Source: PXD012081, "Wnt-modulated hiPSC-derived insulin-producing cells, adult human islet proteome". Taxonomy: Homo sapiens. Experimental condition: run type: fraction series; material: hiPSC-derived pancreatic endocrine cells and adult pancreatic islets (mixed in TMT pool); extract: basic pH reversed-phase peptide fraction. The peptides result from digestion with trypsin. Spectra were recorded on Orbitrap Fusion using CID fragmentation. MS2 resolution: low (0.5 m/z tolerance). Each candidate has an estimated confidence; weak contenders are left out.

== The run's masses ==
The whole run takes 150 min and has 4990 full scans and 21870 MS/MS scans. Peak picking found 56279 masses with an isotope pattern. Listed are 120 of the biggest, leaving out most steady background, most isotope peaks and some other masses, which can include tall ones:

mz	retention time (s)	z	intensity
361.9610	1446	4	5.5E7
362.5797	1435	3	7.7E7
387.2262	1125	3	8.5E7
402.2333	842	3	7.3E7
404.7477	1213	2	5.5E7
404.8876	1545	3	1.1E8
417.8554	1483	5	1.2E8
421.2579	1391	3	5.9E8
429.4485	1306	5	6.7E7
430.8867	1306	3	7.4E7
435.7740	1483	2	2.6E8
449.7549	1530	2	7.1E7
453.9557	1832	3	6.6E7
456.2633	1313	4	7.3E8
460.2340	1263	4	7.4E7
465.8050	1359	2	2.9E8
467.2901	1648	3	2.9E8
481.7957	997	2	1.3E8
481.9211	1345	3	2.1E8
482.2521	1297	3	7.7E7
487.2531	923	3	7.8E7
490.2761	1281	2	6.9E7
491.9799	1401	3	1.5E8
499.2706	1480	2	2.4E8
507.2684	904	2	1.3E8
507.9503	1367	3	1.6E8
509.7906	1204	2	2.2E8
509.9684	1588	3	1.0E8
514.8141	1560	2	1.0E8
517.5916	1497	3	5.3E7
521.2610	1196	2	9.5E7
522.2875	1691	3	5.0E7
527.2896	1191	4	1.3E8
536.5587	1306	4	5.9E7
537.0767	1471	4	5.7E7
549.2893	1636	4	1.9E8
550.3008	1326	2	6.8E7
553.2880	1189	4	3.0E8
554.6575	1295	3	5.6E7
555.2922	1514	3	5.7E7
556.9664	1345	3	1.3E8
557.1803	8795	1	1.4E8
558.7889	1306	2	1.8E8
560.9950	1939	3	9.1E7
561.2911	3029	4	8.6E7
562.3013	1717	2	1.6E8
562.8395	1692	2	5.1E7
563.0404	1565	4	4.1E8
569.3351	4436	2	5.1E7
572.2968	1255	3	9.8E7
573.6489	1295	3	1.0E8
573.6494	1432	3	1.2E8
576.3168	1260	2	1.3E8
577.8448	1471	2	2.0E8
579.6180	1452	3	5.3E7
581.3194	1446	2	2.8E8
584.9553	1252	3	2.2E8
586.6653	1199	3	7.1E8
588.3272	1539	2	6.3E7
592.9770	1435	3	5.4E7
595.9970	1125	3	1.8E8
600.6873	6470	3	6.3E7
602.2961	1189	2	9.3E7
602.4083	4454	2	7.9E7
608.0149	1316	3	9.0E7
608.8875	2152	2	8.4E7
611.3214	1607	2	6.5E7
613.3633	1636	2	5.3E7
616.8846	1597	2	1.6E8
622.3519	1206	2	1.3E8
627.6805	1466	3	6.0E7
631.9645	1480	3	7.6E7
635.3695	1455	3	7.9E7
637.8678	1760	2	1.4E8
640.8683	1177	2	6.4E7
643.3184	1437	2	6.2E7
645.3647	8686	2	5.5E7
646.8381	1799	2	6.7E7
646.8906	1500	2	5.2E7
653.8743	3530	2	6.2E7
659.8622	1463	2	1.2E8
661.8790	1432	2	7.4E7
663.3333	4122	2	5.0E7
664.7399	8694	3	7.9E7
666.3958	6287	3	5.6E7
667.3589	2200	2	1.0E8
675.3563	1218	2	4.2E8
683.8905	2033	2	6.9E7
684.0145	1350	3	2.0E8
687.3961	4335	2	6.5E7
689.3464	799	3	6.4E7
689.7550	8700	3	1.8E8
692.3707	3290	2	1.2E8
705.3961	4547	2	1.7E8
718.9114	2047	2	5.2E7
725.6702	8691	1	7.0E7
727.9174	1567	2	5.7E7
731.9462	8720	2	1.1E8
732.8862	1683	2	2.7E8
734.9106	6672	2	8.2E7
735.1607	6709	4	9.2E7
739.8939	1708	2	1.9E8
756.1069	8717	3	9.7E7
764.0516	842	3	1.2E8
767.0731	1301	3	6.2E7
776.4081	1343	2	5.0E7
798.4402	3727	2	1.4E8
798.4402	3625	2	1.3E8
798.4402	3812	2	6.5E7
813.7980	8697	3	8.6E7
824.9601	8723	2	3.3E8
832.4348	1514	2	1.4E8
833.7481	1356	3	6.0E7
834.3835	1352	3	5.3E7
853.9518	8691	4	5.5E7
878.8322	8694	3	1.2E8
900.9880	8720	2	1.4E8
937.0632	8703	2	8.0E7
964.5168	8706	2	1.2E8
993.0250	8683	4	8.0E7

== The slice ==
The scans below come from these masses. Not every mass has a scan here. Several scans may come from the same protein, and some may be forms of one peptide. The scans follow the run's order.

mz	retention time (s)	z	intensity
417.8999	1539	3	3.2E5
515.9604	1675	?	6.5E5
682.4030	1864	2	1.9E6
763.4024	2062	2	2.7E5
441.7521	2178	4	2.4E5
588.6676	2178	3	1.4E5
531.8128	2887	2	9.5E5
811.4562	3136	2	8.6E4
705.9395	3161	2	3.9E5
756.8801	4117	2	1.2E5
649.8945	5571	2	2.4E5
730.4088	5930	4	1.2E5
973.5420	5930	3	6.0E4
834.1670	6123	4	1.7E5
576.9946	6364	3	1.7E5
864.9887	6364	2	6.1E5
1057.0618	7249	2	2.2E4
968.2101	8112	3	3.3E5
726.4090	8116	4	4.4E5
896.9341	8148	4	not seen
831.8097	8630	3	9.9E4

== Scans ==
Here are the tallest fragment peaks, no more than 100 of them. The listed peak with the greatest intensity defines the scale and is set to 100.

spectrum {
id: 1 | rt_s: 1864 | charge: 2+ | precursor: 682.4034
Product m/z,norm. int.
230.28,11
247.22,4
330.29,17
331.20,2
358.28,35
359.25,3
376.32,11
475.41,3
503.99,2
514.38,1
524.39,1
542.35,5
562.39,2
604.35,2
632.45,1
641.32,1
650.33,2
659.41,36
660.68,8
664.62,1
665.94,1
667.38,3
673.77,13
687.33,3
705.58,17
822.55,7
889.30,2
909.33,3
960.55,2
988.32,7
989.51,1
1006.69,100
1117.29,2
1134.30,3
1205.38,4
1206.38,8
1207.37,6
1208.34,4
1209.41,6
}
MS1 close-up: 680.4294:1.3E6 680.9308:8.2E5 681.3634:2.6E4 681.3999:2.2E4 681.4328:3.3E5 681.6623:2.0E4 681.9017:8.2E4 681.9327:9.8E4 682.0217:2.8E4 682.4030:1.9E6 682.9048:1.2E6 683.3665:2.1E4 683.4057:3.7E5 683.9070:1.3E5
Ranking:
#1 [+229.1629]-QPSYPSVK[+229.1629]	99%
From: MKI67 FHA domain-interacting nucleolar phosphoprotein (NIFK, Q9BYG3)
Annotated peaks:
330.29: a1
358.28: b1
376.32: y1
475.41: y2
514.38: a3
524.39: b3-H2O
542.35: b3
562.39: y3
659.41: y4
673.77: p-H2O^2
687.33: b4-H2O
705.58: b4
822.55: y5
1006.69: y7

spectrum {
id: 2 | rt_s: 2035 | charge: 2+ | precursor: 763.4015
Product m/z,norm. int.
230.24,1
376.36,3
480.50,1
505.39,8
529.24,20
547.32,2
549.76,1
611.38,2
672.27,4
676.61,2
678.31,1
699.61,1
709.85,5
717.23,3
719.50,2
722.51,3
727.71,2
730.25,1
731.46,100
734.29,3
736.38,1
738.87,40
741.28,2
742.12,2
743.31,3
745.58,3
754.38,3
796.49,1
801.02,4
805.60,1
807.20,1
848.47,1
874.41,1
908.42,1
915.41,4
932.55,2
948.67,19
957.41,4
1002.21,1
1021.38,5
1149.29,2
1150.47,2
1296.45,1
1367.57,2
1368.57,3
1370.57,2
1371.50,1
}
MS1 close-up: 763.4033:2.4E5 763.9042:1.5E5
Ranking:
#1 [+229.1629]-M[+15.9949]FSPTPDEK[+229.1629]	90%
From: Carboxypeptidase Z (CPZ, Q66K79)
Annotated peaks:
376.36: y1
505.39: y2
717.23: y4
754.38: p-H2O^2
915.41: y6
1021.38: b7
1150.47: b8

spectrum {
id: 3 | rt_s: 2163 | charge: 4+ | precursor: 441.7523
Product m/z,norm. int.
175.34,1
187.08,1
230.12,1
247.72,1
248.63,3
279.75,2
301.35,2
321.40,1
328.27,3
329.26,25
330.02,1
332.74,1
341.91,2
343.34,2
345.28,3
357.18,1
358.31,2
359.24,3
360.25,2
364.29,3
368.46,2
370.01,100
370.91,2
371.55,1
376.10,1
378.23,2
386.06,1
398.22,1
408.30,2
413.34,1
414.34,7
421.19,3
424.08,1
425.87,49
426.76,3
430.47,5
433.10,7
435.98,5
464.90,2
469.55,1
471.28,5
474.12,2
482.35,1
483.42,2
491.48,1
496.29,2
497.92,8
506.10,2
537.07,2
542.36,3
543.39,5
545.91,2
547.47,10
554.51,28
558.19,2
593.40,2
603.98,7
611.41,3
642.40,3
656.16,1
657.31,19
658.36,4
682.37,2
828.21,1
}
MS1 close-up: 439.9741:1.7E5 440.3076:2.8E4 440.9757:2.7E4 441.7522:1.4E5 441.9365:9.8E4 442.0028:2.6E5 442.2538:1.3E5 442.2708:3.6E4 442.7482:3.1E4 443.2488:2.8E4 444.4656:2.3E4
Ranking:
#1 [+229.1629]-LQADPQRFPHGIR	99%
From: Alpha-galactosidase A (GLA, P06280)
Annotated peaks:
328.27: y3-NH3
329.26: b4^2
343.34: b1
345.28: y3
370.01: y9^3
471.28: b2
542.36: b3
554.51: y9^2
593.40: b8^2
657.31: b4
658.36: b4 isotope

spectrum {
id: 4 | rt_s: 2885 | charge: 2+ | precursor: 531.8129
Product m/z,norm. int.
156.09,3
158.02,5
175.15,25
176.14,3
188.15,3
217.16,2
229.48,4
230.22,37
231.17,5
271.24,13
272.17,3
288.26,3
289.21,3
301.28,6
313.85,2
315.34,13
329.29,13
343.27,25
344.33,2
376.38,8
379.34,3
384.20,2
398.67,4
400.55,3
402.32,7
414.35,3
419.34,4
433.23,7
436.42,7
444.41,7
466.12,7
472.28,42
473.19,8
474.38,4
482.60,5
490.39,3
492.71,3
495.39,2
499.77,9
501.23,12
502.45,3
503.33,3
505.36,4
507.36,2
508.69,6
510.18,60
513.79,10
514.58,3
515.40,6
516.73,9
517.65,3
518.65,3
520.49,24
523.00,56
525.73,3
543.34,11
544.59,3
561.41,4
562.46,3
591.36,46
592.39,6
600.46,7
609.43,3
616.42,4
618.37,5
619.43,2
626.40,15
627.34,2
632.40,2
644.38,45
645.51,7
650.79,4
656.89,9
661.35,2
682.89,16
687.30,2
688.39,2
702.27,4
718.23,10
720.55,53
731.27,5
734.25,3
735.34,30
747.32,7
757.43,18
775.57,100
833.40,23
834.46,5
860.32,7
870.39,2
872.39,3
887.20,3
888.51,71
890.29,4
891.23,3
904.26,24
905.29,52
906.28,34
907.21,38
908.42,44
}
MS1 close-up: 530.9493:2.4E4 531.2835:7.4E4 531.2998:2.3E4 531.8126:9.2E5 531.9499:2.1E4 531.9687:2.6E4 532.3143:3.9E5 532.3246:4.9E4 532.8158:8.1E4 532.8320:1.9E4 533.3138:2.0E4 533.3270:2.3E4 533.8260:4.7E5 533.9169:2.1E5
Ranking:
#1 [+229.1629]-LEATMLR	99%
From: Transducin beta-like protein 3 (TBL3, Q12788)
Annotated peaks:
175.15: y1
271.24: y2-NH3
288.26: y2
315.34: a1
343.27: b1
419.34: y3
444.41: a2
472.28: b2
473.19: b2 isotope
503.33: y4-NH3
515.40: a3
520.49: y4
523.00: p-H2O^2
543.34: b3
591.36: y5
592.39: y5 isotope
626.40: b4-H2O
627.34: b4-H2O isotope
644.38: b4
645.51: b4 isotope
720.55: y6
757.43: b5-H2O
775.57: b5
888.51: b6

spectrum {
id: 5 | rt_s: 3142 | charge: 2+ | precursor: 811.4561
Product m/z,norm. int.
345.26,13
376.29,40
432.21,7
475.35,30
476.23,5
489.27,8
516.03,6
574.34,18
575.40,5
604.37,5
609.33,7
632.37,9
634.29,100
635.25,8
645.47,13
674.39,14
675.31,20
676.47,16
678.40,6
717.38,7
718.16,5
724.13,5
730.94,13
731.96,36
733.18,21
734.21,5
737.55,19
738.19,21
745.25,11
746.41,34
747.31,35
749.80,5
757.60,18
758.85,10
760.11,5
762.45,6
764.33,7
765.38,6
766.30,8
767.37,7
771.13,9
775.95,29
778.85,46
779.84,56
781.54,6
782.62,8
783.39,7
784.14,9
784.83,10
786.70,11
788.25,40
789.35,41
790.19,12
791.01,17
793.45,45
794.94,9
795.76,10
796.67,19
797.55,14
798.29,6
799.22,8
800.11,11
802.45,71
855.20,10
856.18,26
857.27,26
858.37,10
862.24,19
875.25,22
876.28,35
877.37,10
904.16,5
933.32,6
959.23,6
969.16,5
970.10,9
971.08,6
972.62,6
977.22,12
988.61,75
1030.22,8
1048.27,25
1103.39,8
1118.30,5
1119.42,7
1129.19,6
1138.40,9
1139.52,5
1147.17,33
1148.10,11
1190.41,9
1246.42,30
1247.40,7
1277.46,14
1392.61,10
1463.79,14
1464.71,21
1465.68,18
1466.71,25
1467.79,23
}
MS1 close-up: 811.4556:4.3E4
Ranking:
#1 [+229.1629]-DSSDIETAVVK[+229.1629]	99%
From: Histone-lysine N-methyltransferase, H3 lysine-36 specific (NSD1, Q96L73)
Annotated peaks:
345.26: b1
376.29: y1
432.21: b2
475.35: y2
476.23: y2 isotope
574.34: y3
575.40: y3 isotope
634.29: b4
635.25: b4 isotope
645.47: y4
746.41: y5
747.31: b5
802.45: p-H2O^2
875.25: y6
876.28: b6
877.37: b6 isotope
959.23: b7-H2O
977.22: b7
988.61: y7
1048.27: b8
1103.39: y8
1119.42: a9
1190.41: y9
1246.42: b10
1247.40: b10 isotope
1277.46: y10

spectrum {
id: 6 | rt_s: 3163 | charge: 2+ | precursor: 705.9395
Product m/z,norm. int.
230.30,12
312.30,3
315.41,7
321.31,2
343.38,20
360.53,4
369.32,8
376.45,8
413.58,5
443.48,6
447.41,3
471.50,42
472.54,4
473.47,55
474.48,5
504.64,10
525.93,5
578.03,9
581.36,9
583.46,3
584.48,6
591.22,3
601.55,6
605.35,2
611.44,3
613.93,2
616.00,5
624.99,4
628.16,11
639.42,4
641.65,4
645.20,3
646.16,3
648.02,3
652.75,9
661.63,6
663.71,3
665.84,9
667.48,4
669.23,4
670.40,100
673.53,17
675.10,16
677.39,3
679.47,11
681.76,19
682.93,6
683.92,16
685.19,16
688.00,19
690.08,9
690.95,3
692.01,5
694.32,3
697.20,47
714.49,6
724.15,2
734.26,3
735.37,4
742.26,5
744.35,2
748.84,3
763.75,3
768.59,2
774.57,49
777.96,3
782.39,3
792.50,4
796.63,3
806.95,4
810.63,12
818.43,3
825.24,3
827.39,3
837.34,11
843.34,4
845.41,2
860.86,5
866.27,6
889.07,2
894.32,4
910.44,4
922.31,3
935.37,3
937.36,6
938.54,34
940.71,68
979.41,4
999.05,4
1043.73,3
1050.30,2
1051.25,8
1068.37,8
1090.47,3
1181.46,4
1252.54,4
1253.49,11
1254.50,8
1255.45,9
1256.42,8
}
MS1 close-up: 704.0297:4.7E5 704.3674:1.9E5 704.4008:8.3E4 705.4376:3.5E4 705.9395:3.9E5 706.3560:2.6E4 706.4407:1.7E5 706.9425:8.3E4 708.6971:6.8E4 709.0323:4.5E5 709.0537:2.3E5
Ranking:
#1 [+229.1629]-LQPELQPK[+229.1629]	99%
From: Protein timeless homolog (TIMELESS, Q9UNS1)
Annotated peaks:
315.41: a1
343.38: b1
376.45: y1
443.48: a2
471.50: b2
472.54: b2 isotope
473.47: y2
474.48: y2 isotope
583.46: y3-H2O
584.48: y3-NH3
601.55: y3
679.47: b4-H2O
697.20: p-H2O^2
810.63: b5
938.54: b6
940.71: y6

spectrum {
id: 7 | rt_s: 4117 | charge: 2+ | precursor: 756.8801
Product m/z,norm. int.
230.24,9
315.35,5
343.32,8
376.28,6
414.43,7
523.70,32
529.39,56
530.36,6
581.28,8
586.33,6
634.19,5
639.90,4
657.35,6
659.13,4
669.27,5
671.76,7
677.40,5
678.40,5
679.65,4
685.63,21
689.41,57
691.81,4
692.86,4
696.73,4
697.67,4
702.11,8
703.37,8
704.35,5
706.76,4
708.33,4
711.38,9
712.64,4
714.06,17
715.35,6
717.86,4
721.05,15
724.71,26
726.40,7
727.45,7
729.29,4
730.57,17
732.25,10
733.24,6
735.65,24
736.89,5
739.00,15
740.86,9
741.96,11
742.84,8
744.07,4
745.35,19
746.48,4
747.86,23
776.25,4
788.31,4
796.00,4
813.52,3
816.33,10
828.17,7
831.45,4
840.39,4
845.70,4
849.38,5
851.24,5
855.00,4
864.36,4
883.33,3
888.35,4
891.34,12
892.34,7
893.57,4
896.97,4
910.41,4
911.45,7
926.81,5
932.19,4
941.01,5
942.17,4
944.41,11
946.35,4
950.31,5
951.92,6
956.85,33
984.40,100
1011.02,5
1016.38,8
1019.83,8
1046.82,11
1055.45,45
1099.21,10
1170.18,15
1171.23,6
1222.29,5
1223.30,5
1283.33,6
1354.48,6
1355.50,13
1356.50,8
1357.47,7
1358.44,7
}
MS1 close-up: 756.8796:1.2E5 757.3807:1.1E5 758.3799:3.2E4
Ranking:
#1 [+229.1629]-LADGVMQC[+57.0215]SFR	99%
From: Ferric-chelate reductase 1 (FRRS1, Q6ZNA5)
Annotated peaks:
343.32: b1
529.39: b3
530.36: b3 isotope
586.33: b4
747.86: p-H2O^2
816.33: b6
828.17: y6
910.41: y7-NH3
944.41: b7
984.40: y8
1099.21: y9
1170.18: y10
1171.23: y10 isotope

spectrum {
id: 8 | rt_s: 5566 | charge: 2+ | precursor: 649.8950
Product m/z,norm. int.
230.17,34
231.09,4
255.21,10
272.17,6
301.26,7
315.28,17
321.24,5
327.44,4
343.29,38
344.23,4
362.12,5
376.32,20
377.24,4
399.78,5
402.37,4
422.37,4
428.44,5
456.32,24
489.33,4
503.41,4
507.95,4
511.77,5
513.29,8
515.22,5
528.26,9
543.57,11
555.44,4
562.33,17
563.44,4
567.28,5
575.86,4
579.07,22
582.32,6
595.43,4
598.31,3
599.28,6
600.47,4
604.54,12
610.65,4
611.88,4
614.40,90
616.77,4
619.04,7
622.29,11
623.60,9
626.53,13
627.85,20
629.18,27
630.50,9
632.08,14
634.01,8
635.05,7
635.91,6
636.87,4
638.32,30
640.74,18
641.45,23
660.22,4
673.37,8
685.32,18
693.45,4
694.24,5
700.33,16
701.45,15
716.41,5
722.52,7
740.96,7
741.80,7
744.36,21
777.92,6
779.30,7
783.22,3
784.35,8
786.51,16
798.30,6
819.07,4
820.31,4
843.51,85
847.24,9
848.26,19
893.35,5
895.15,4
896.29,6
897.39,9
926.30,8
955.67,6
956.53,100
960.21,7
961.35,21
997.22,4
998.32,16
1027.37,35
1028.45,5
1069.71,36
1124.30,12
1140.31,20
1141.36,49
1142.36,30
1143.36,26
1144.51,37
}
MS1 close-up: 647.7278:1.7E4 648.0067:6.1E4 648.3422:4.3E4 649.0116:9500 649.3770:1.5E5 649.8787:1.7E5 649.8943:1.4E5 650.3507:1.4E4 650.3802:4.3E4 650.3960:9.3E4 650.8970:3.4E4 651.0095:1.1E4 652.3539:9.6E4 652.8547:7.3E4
Ranking:
#1 [+229.1629]-LLGC[+57.0215]AVLAPR	99%
From: Carboxypeptidase Z (CPZ, Q66K79)
Annotated peaks:
255.21: y2-NH3
272.17: y2
315.28: a1
343.29: b1 or y3
428.44: a2
456.32: y4 or b2
513.29: b3
555.44: y5
626.53: y6
640.74: p-H2O^2
673.37: b4
716.41: a5
744.36: b5
786.51: y7
843.51: y8 or b6
956.53: y9

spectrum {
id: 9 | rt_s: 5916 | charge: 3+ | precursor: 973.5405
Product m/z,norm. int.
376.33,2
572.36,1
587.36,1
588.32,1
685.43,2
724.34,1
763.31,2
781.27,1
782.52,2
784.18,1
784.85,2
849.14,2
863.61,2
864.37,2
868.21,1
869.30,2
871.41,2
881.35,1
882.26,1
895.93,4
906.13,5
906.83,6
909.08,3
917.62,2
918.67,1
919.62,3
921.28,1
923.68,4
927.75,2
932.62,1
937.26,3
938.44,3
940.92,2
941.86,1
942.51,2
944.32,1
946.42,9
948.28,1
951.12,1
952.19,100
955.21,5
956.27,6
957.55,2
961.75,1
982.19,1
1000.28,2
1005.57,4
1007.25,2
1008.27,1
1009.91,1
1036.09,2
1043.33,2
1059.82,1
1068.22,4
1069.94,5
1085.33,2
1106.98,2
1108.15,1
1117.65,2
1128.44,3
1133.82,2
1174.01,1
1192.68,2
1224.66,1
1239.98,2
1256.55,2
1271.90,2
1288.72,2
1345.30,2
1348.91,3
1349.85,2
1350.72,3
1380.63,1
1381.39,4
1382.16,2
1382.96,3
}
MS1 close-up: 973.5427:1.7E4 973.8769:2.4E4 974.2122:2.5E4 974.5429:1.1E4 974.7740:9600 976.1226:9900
Ranking:
#1 [+229.1629]-LQTLVSEQPNK[+229.1629]DVVEQM[+15.9949]EK[+229.1629]	99%
From: Kinectin (KTN1, Q86UP2)
Annotated peaks:
685.43: b4
895.93: y11^2
906.83: b12^2
956.27: b13^2
1005.57: b14^2
1068.22: y14^2
1117.65: y15^2
1288.72: y18^2

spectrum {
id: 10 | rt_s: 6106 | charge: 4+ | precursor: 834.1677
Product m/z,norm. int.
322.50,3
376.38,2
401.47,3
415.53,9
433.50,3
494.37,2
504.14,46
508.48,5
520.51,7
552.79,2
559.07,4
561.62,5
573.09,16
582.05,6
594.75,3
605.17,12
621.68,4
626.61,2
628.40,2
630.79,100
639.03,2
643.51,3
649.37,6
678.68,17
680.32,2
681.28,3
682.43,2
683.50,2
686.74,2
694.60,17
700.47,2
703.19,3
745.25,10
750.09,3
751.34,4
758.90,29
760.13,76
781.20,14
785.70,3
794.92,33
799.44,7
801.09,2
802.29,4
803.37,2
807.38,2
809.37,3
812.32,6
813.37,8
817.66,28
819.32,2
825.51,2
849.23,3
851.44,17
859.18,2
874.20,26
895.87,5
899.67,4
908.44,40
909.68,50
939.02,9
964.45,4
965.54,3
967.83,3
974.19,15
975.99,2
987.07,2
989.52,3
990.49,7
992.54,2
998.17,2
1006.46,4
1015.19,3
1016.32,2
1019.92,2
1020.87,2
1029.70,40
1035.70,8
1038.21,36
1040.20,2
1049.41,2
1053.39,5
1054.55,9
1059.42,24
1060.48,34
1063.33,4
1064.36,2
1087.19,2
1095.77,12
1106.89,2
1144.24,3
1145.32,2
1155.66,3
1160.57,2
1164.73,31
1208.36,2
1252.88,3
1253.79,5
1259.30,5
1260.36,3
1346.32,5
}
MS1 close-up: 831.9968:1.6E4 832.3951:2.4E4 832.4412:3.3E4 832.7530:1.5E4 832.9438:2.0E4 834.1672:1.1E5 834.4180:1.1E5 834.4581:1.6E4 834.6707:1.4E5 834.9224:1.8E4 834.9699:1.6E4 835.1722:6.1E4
Ranking:
#1 [+229.1629]-GRAEGEWEDQEALDYFSDK[+229.1629]ESGK[+229.1629]	99%
From: Bcl-2-associated transcription factor 1 (BCLAF1, Q9NYF8)
Annotated peaks:
376.38: y1
504.14: y5^2
573.09: b8^2
605.17: y7^2
630.79: b9^2
643.51: b4
649.37: y4
678.68: y8^2
694.60: b10^2
700.47: b5
758.90: b11^2
760.13: y9^2
817.66: y10^2
874.20: y11^2
908.44: b14^2
909.68: y12^2
939.02: b20^3
974.19: y13^2
1038.21: y14^2
1054.55: b16-H2O^2
1095.77: y15^2
1164.73: b18^2
1346.32: y19^2

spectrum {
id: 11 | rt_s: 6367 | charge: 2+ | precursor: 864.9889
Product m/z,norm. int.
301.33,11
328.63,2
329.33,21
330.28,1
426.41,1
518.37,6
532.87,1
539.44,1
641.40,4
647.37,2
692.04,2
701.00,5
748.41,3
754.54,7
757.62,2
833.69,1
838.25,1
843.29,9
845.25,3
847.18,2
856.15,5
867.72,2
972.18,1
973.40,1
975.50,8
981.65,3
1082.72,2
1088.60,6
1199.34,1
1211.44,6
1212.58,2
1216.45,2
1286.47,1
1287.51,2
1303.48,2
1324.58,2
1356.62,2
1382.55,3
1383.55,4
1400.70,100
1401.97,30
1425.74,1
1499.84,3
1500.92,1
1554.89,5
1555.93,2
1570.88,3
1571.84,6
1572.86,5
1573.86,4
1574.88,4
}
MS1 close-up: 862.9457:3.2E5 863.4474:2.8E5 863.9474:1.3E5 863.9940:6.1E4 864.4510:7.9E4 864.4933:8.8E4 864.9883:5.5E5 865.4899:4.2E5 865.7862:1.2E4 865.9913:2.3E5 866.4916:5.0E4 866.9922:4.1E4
Ranking:
#1 [+229.1629]-VPSQLLNTELTER	99%
From: Peroxidasin homolog (PXDN, Q92626)
Annotated peaks:
301.33: a1
329.33: b1
518.37: y4
641.40: b4
647.37: y5
701.00: y12^2
748.41: y6
754.54: b5
856.15: p-H2O^2
867.72: b6
975.50: y8
981.65: b7
1088.60: y9
1400.70: y12
1554.89: b12
1555.93: b12 isotope

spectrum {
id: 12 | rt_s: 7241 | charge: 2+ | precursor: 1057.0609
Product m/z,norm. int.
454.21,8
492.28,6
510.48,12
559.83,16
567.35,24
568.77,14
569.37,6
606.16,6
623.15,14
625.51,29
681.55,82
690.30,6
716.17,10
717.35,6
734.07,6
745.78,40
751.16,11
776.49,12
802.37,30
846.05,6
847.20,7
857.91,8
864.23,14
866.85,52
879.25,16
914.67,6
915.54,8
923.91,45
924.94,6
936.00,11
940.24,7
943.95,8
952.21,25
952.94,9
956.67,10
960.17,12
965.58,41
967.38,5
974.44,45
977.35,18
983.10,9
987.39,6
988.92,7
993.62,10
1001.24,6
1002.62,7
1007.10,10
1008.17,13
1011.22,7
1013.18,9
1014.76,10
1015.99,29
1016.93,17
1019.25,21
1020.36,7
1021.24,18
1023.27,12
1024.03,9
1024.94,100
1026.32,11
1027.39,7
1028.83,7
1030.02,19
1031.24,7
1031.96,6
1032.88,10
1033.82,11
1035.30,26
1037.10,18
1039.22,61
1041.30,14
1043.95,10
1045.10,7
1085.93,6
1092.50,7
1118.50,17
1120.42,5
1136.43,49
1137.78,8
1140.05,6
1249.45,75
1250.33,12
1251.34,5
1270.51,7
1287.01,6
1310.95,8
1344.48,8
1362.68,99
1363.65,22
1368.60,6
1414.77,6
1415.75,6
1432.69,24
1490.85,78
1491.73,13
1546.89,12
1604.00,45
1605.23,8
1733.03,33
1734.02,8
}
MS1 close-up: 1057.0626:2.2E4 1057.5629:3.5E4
Ranking:
#1 [+229.1629]-SHINPTGTVLLQLENTM[+15.9949]	99%
From: Alpha-galactosidase A (GLA, P06280)
Annotated peaks:
454.21: b2
492.28: y4-H2O
567.35: b3
606.16: y5-NH3
623.15: y5
625.51: b10^2
681.55: b4
745.78: b12^2
751.16: y6
864.23: y7
866.85: b14^2
879.25: b6
923.91: b15^2
974.44: b16^2
977.35: y8
1118.50: b9-H2O
1136.43: b9
1249.45: b10
1250.33: b10 isotope
1362.68: b11
1363.65: b11 isotope
1414.77: y13-H2O
1432.69: y13
1490.85: b12
1491.73: b12 isotope
1546.89: y14
1604.00: b13
1733.03: b14
1734.02: b14 isotope

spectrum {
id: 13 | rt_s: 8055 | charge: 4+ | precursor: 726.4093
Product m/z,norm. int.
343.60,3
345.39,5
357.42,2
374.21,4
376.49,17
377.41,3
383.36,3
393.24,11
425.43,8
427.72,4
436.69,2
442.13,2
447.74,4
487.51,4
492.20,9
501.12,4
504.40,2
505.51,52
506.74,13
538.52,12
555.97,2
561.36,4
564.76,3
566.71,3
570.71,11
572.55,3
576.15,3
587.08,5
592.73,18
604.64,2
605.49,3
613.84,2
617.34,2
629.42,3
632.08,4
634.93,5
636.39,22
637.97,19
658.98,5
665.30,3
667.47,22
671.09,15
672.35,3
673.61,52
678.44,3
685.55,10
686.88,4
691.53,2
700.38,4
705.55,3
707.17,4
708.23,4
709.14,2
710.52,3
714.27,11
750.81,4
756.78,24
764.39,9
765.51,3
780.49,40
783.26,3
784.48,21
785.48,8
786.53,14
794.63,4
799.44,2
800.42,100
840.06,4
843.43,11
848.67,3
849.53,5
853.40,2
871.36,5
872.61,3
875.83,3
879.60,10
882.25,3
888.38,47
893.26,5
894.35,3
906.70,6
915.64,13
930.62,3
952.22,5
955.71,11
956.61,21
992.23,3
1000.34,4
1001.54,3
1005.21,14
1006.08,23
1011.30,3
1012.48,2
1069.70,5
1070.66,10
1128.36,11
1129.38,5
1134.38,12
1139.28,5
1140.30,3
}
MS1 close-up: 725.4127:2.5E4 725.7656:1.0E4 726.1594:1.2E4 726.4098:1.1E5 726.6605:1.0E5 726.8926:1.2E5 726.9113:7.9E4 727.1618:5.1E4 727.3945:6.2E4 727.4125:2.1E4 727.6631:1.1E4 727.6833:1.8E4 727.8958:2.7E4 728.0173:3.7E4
Ranking:
#1 [+229.1629]-LQTLVSEQPNK[+229.1629]DVVEQMEK[+229.1629]	99%
From: Kinectin (KTN1, Q86UP2)
Annotated peaks:
376.49: y1
377.41: y1 isotope
505.51: y2
572.55: b3
592.73: y11^3
636.39: y3
667.47: b4-H2O
685.55: b4
764.39: y4
765.51: y4 isotope
784.48: b5
785.48: b5 isotope
888.38: y11^2
1006.08: b14^2
1134.38: b16^2

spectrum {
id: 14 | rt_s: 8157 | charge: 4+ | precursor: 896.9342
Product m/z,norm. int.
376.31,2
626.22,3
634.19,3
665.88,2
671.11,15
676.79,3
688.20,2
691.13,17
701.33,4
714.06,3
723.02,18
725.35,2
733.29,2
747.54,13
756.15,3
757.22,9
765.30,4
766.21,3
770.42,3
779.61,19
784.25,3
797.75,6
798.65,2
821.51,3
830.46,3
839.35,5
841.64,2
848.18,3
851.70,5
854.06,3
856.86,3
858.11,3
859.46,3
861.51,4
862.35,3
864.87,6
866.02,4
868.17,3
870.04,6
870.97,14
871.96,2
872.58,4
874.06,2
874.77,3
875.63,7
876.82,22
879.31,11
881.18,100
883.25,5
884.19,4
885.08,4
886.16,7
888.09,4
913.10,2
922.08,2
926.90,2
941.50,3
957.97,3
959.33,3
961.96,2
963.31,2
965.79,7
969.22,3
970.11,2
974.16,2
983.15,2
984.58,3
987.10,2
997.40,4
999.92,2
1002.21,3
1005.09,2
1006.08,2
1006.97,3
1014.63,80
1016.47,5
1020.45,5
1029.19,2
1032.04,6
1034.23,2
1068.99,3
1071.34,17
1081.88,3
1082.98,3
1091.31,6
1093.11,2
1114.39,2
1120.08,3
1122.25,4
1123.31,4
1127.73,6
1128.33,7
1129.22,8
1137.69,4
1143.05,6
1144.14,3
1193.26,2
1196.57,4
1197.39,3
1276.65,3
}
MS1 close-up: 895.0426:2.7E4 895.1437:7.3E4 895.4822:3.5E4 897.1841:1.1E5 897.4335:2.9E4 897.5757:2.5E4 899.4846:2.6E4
Ranking:
#1 [+229.1629]-M[+15.9949]DVVGTGQC[+57.0215]HNIPC[+57.0215]EEGDK[+229.1629]LQLFC[+57.0215]FR	99%
From: Gamma-interferon-inducible protein 16 (IFI16, Q16666)
Annotated peaks:
723.02: b11^2
747.54: b5
757.22: y10^2
779.61: b12^2
1014.63: y14^2
1071.34: y15^2

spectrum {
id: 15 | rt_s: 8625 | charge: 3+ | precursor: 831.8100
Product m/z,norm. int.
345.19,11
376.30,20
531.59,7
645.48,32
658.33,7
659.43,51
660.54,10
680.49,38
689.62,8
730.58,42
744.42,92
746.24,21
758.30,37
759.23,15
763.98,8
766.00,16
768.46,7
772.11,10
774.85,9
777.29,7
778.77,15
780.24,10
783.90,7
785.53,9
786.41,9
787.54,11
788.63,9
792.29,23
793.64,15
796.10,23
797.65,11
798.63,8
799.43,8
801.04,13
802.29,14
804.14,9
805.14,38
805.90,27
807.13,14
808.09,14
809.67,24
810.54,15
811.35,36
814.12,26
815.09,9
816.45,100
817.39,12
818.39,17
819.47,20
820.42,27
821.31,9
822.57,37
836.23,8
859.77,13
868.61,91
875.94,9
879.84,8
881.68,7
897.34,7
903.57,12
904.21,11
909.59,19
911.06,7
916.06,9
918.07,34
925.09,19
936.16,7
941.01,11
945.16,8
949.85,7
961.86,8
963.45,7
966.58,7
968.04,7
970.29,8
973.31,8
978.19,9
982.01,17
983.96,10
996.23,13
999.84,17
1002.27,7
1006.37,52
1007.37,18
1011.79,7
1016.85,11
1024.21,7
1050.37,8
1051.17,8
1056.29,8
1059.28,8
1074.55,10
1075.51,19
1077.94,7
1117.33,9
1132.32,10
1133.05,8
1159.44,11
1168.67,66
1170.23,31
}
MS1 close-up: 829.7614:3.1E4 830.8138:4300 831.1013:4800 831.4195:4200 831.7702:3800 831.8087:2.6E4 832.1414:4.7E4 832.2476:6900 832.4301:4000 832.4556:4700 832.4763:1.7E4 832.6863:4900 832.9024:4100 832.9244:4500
Relative to scan 1, this peptide measures about 1129.62 Da heavier. Shared peaks include scan 1's y1, y4, y5 and y7.
Ranking:
#1 [+229.1629]-DWNIPFK[+229.1629]QPSYPSVK[+229.1629]	99%
From: MKI67 FHA domain-interacting nucleolar phosphoprotein (NIFK, Q9BYG3)
Annotated peaks:
345.19: b1
376.30: y1
645.48: b3
659.43: y4
660.54: y4 isotope
680.49: b7^2
744.42: b8^2
758.30: b4
759.23: b4 isotope
822.57: y5
868.61: y11^2
909.59: y6
918.07: b11^2
925.09: y12^2
966.58: b12^2
982.01: y13^2
1006.37: y7
1007.37: y7 isotope

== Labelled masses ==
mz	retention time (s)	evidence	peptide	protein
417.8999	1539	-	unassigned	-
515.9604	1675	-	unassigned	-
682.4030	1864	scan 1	[+229.1629]-QPSYPSVK[+229.1629]	NIFK
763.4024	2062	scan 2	[+229.1629]-M[+15.9949]FSPTPDEK[+229.1629]	CPZ
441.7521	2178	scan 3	[+229.1629]-LQADPQRFPHGIR	GLA
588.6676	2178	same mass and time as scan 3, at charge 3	[+229.1629]-LQADPQRFPHGIR	GLA
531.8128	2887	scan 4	[+229.1629]-LEATMLR	TBL3
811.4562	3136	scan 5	[+229.1629]-DSSDIETAVVK[+229.1629]	NSD1
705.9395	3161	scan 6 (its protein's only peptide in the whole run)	[+229.1629]-LQPELQPK[+229.1629]	TIMELESS (rests on one peptide)
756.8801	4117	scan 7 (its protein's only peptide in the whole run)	[+229.1629]-LADGVMQC[+57.0215]SFR	FRRS1 (rests on one peptide)
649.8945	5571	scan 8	[+229.1629]-LLGC[+57.0215]AVLAPR	CPZ
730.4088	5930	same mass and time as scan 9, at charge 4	[+229.1629]-LQTLVSEQPNK[+229.1629]DVVEQM[+15.9949]EK[+229.1629]	KTN1
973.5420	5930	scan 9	[+229.1629]-LQTLVSEQPNK[+229.1629]DVVEQM[+15.9949]EK[+229.1629]	KTN1
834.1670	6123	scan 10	[+229.1629]-GRAEGEWEDQEALDYFSDK[+229.1629]ESGK[+229.1629]	BCLAF1
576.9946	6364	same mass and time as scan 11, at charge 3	[+229.1629]-VPSQLLNTELTER	PXDN
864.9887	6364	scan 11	[+229.1629]-VPSQLLNTELTER	PXDN
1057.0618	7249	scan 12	[+229.1629]-SHINPTGTVLLQLENTM[+15.9949]	GLA
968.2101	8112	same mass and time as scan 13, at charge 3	[+229.1629]-LQTLVSEQPNK[+229.1629]DVVEQMEK[+229.1629]	KTN1
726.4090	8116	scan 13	[+229.1629]-LQTLVSEQPNK[+229.1629]DVVEQMEK[+229.1629]	KTN1
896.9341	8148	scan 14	[+229.1629]-M[+15.9949]DVVGTGQC[+57.0215]HNIPC[+57.0215]EEGDK[+229.1629]LQLFC[+57.0215]FR	IFI16
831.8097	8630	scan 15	[+229.1629]-DWNIPFK[+229.1629]QPSYPSVK[+229.1629]	NIFK

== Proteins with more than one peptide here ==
- Scans 1 and 15: 2 peptides of MKI67 FHA domain-interacting nucleolar phosphoprotein (NIFK, Q9BYG3). These scans cover residues 133-147 of its 293 residues.
- Scans 2 and 8: 2 peptides of Carboxypeptidase Z (CPZ, Q66K79). These scans cover residues 99-108 and 401-409 of its 652 residues.
- Scans 3 and 12: 2 peptides of Alpha-galactosidase A (GLA, P06280). These scans cover residues 106-118 and 405-421 of its 429 residues.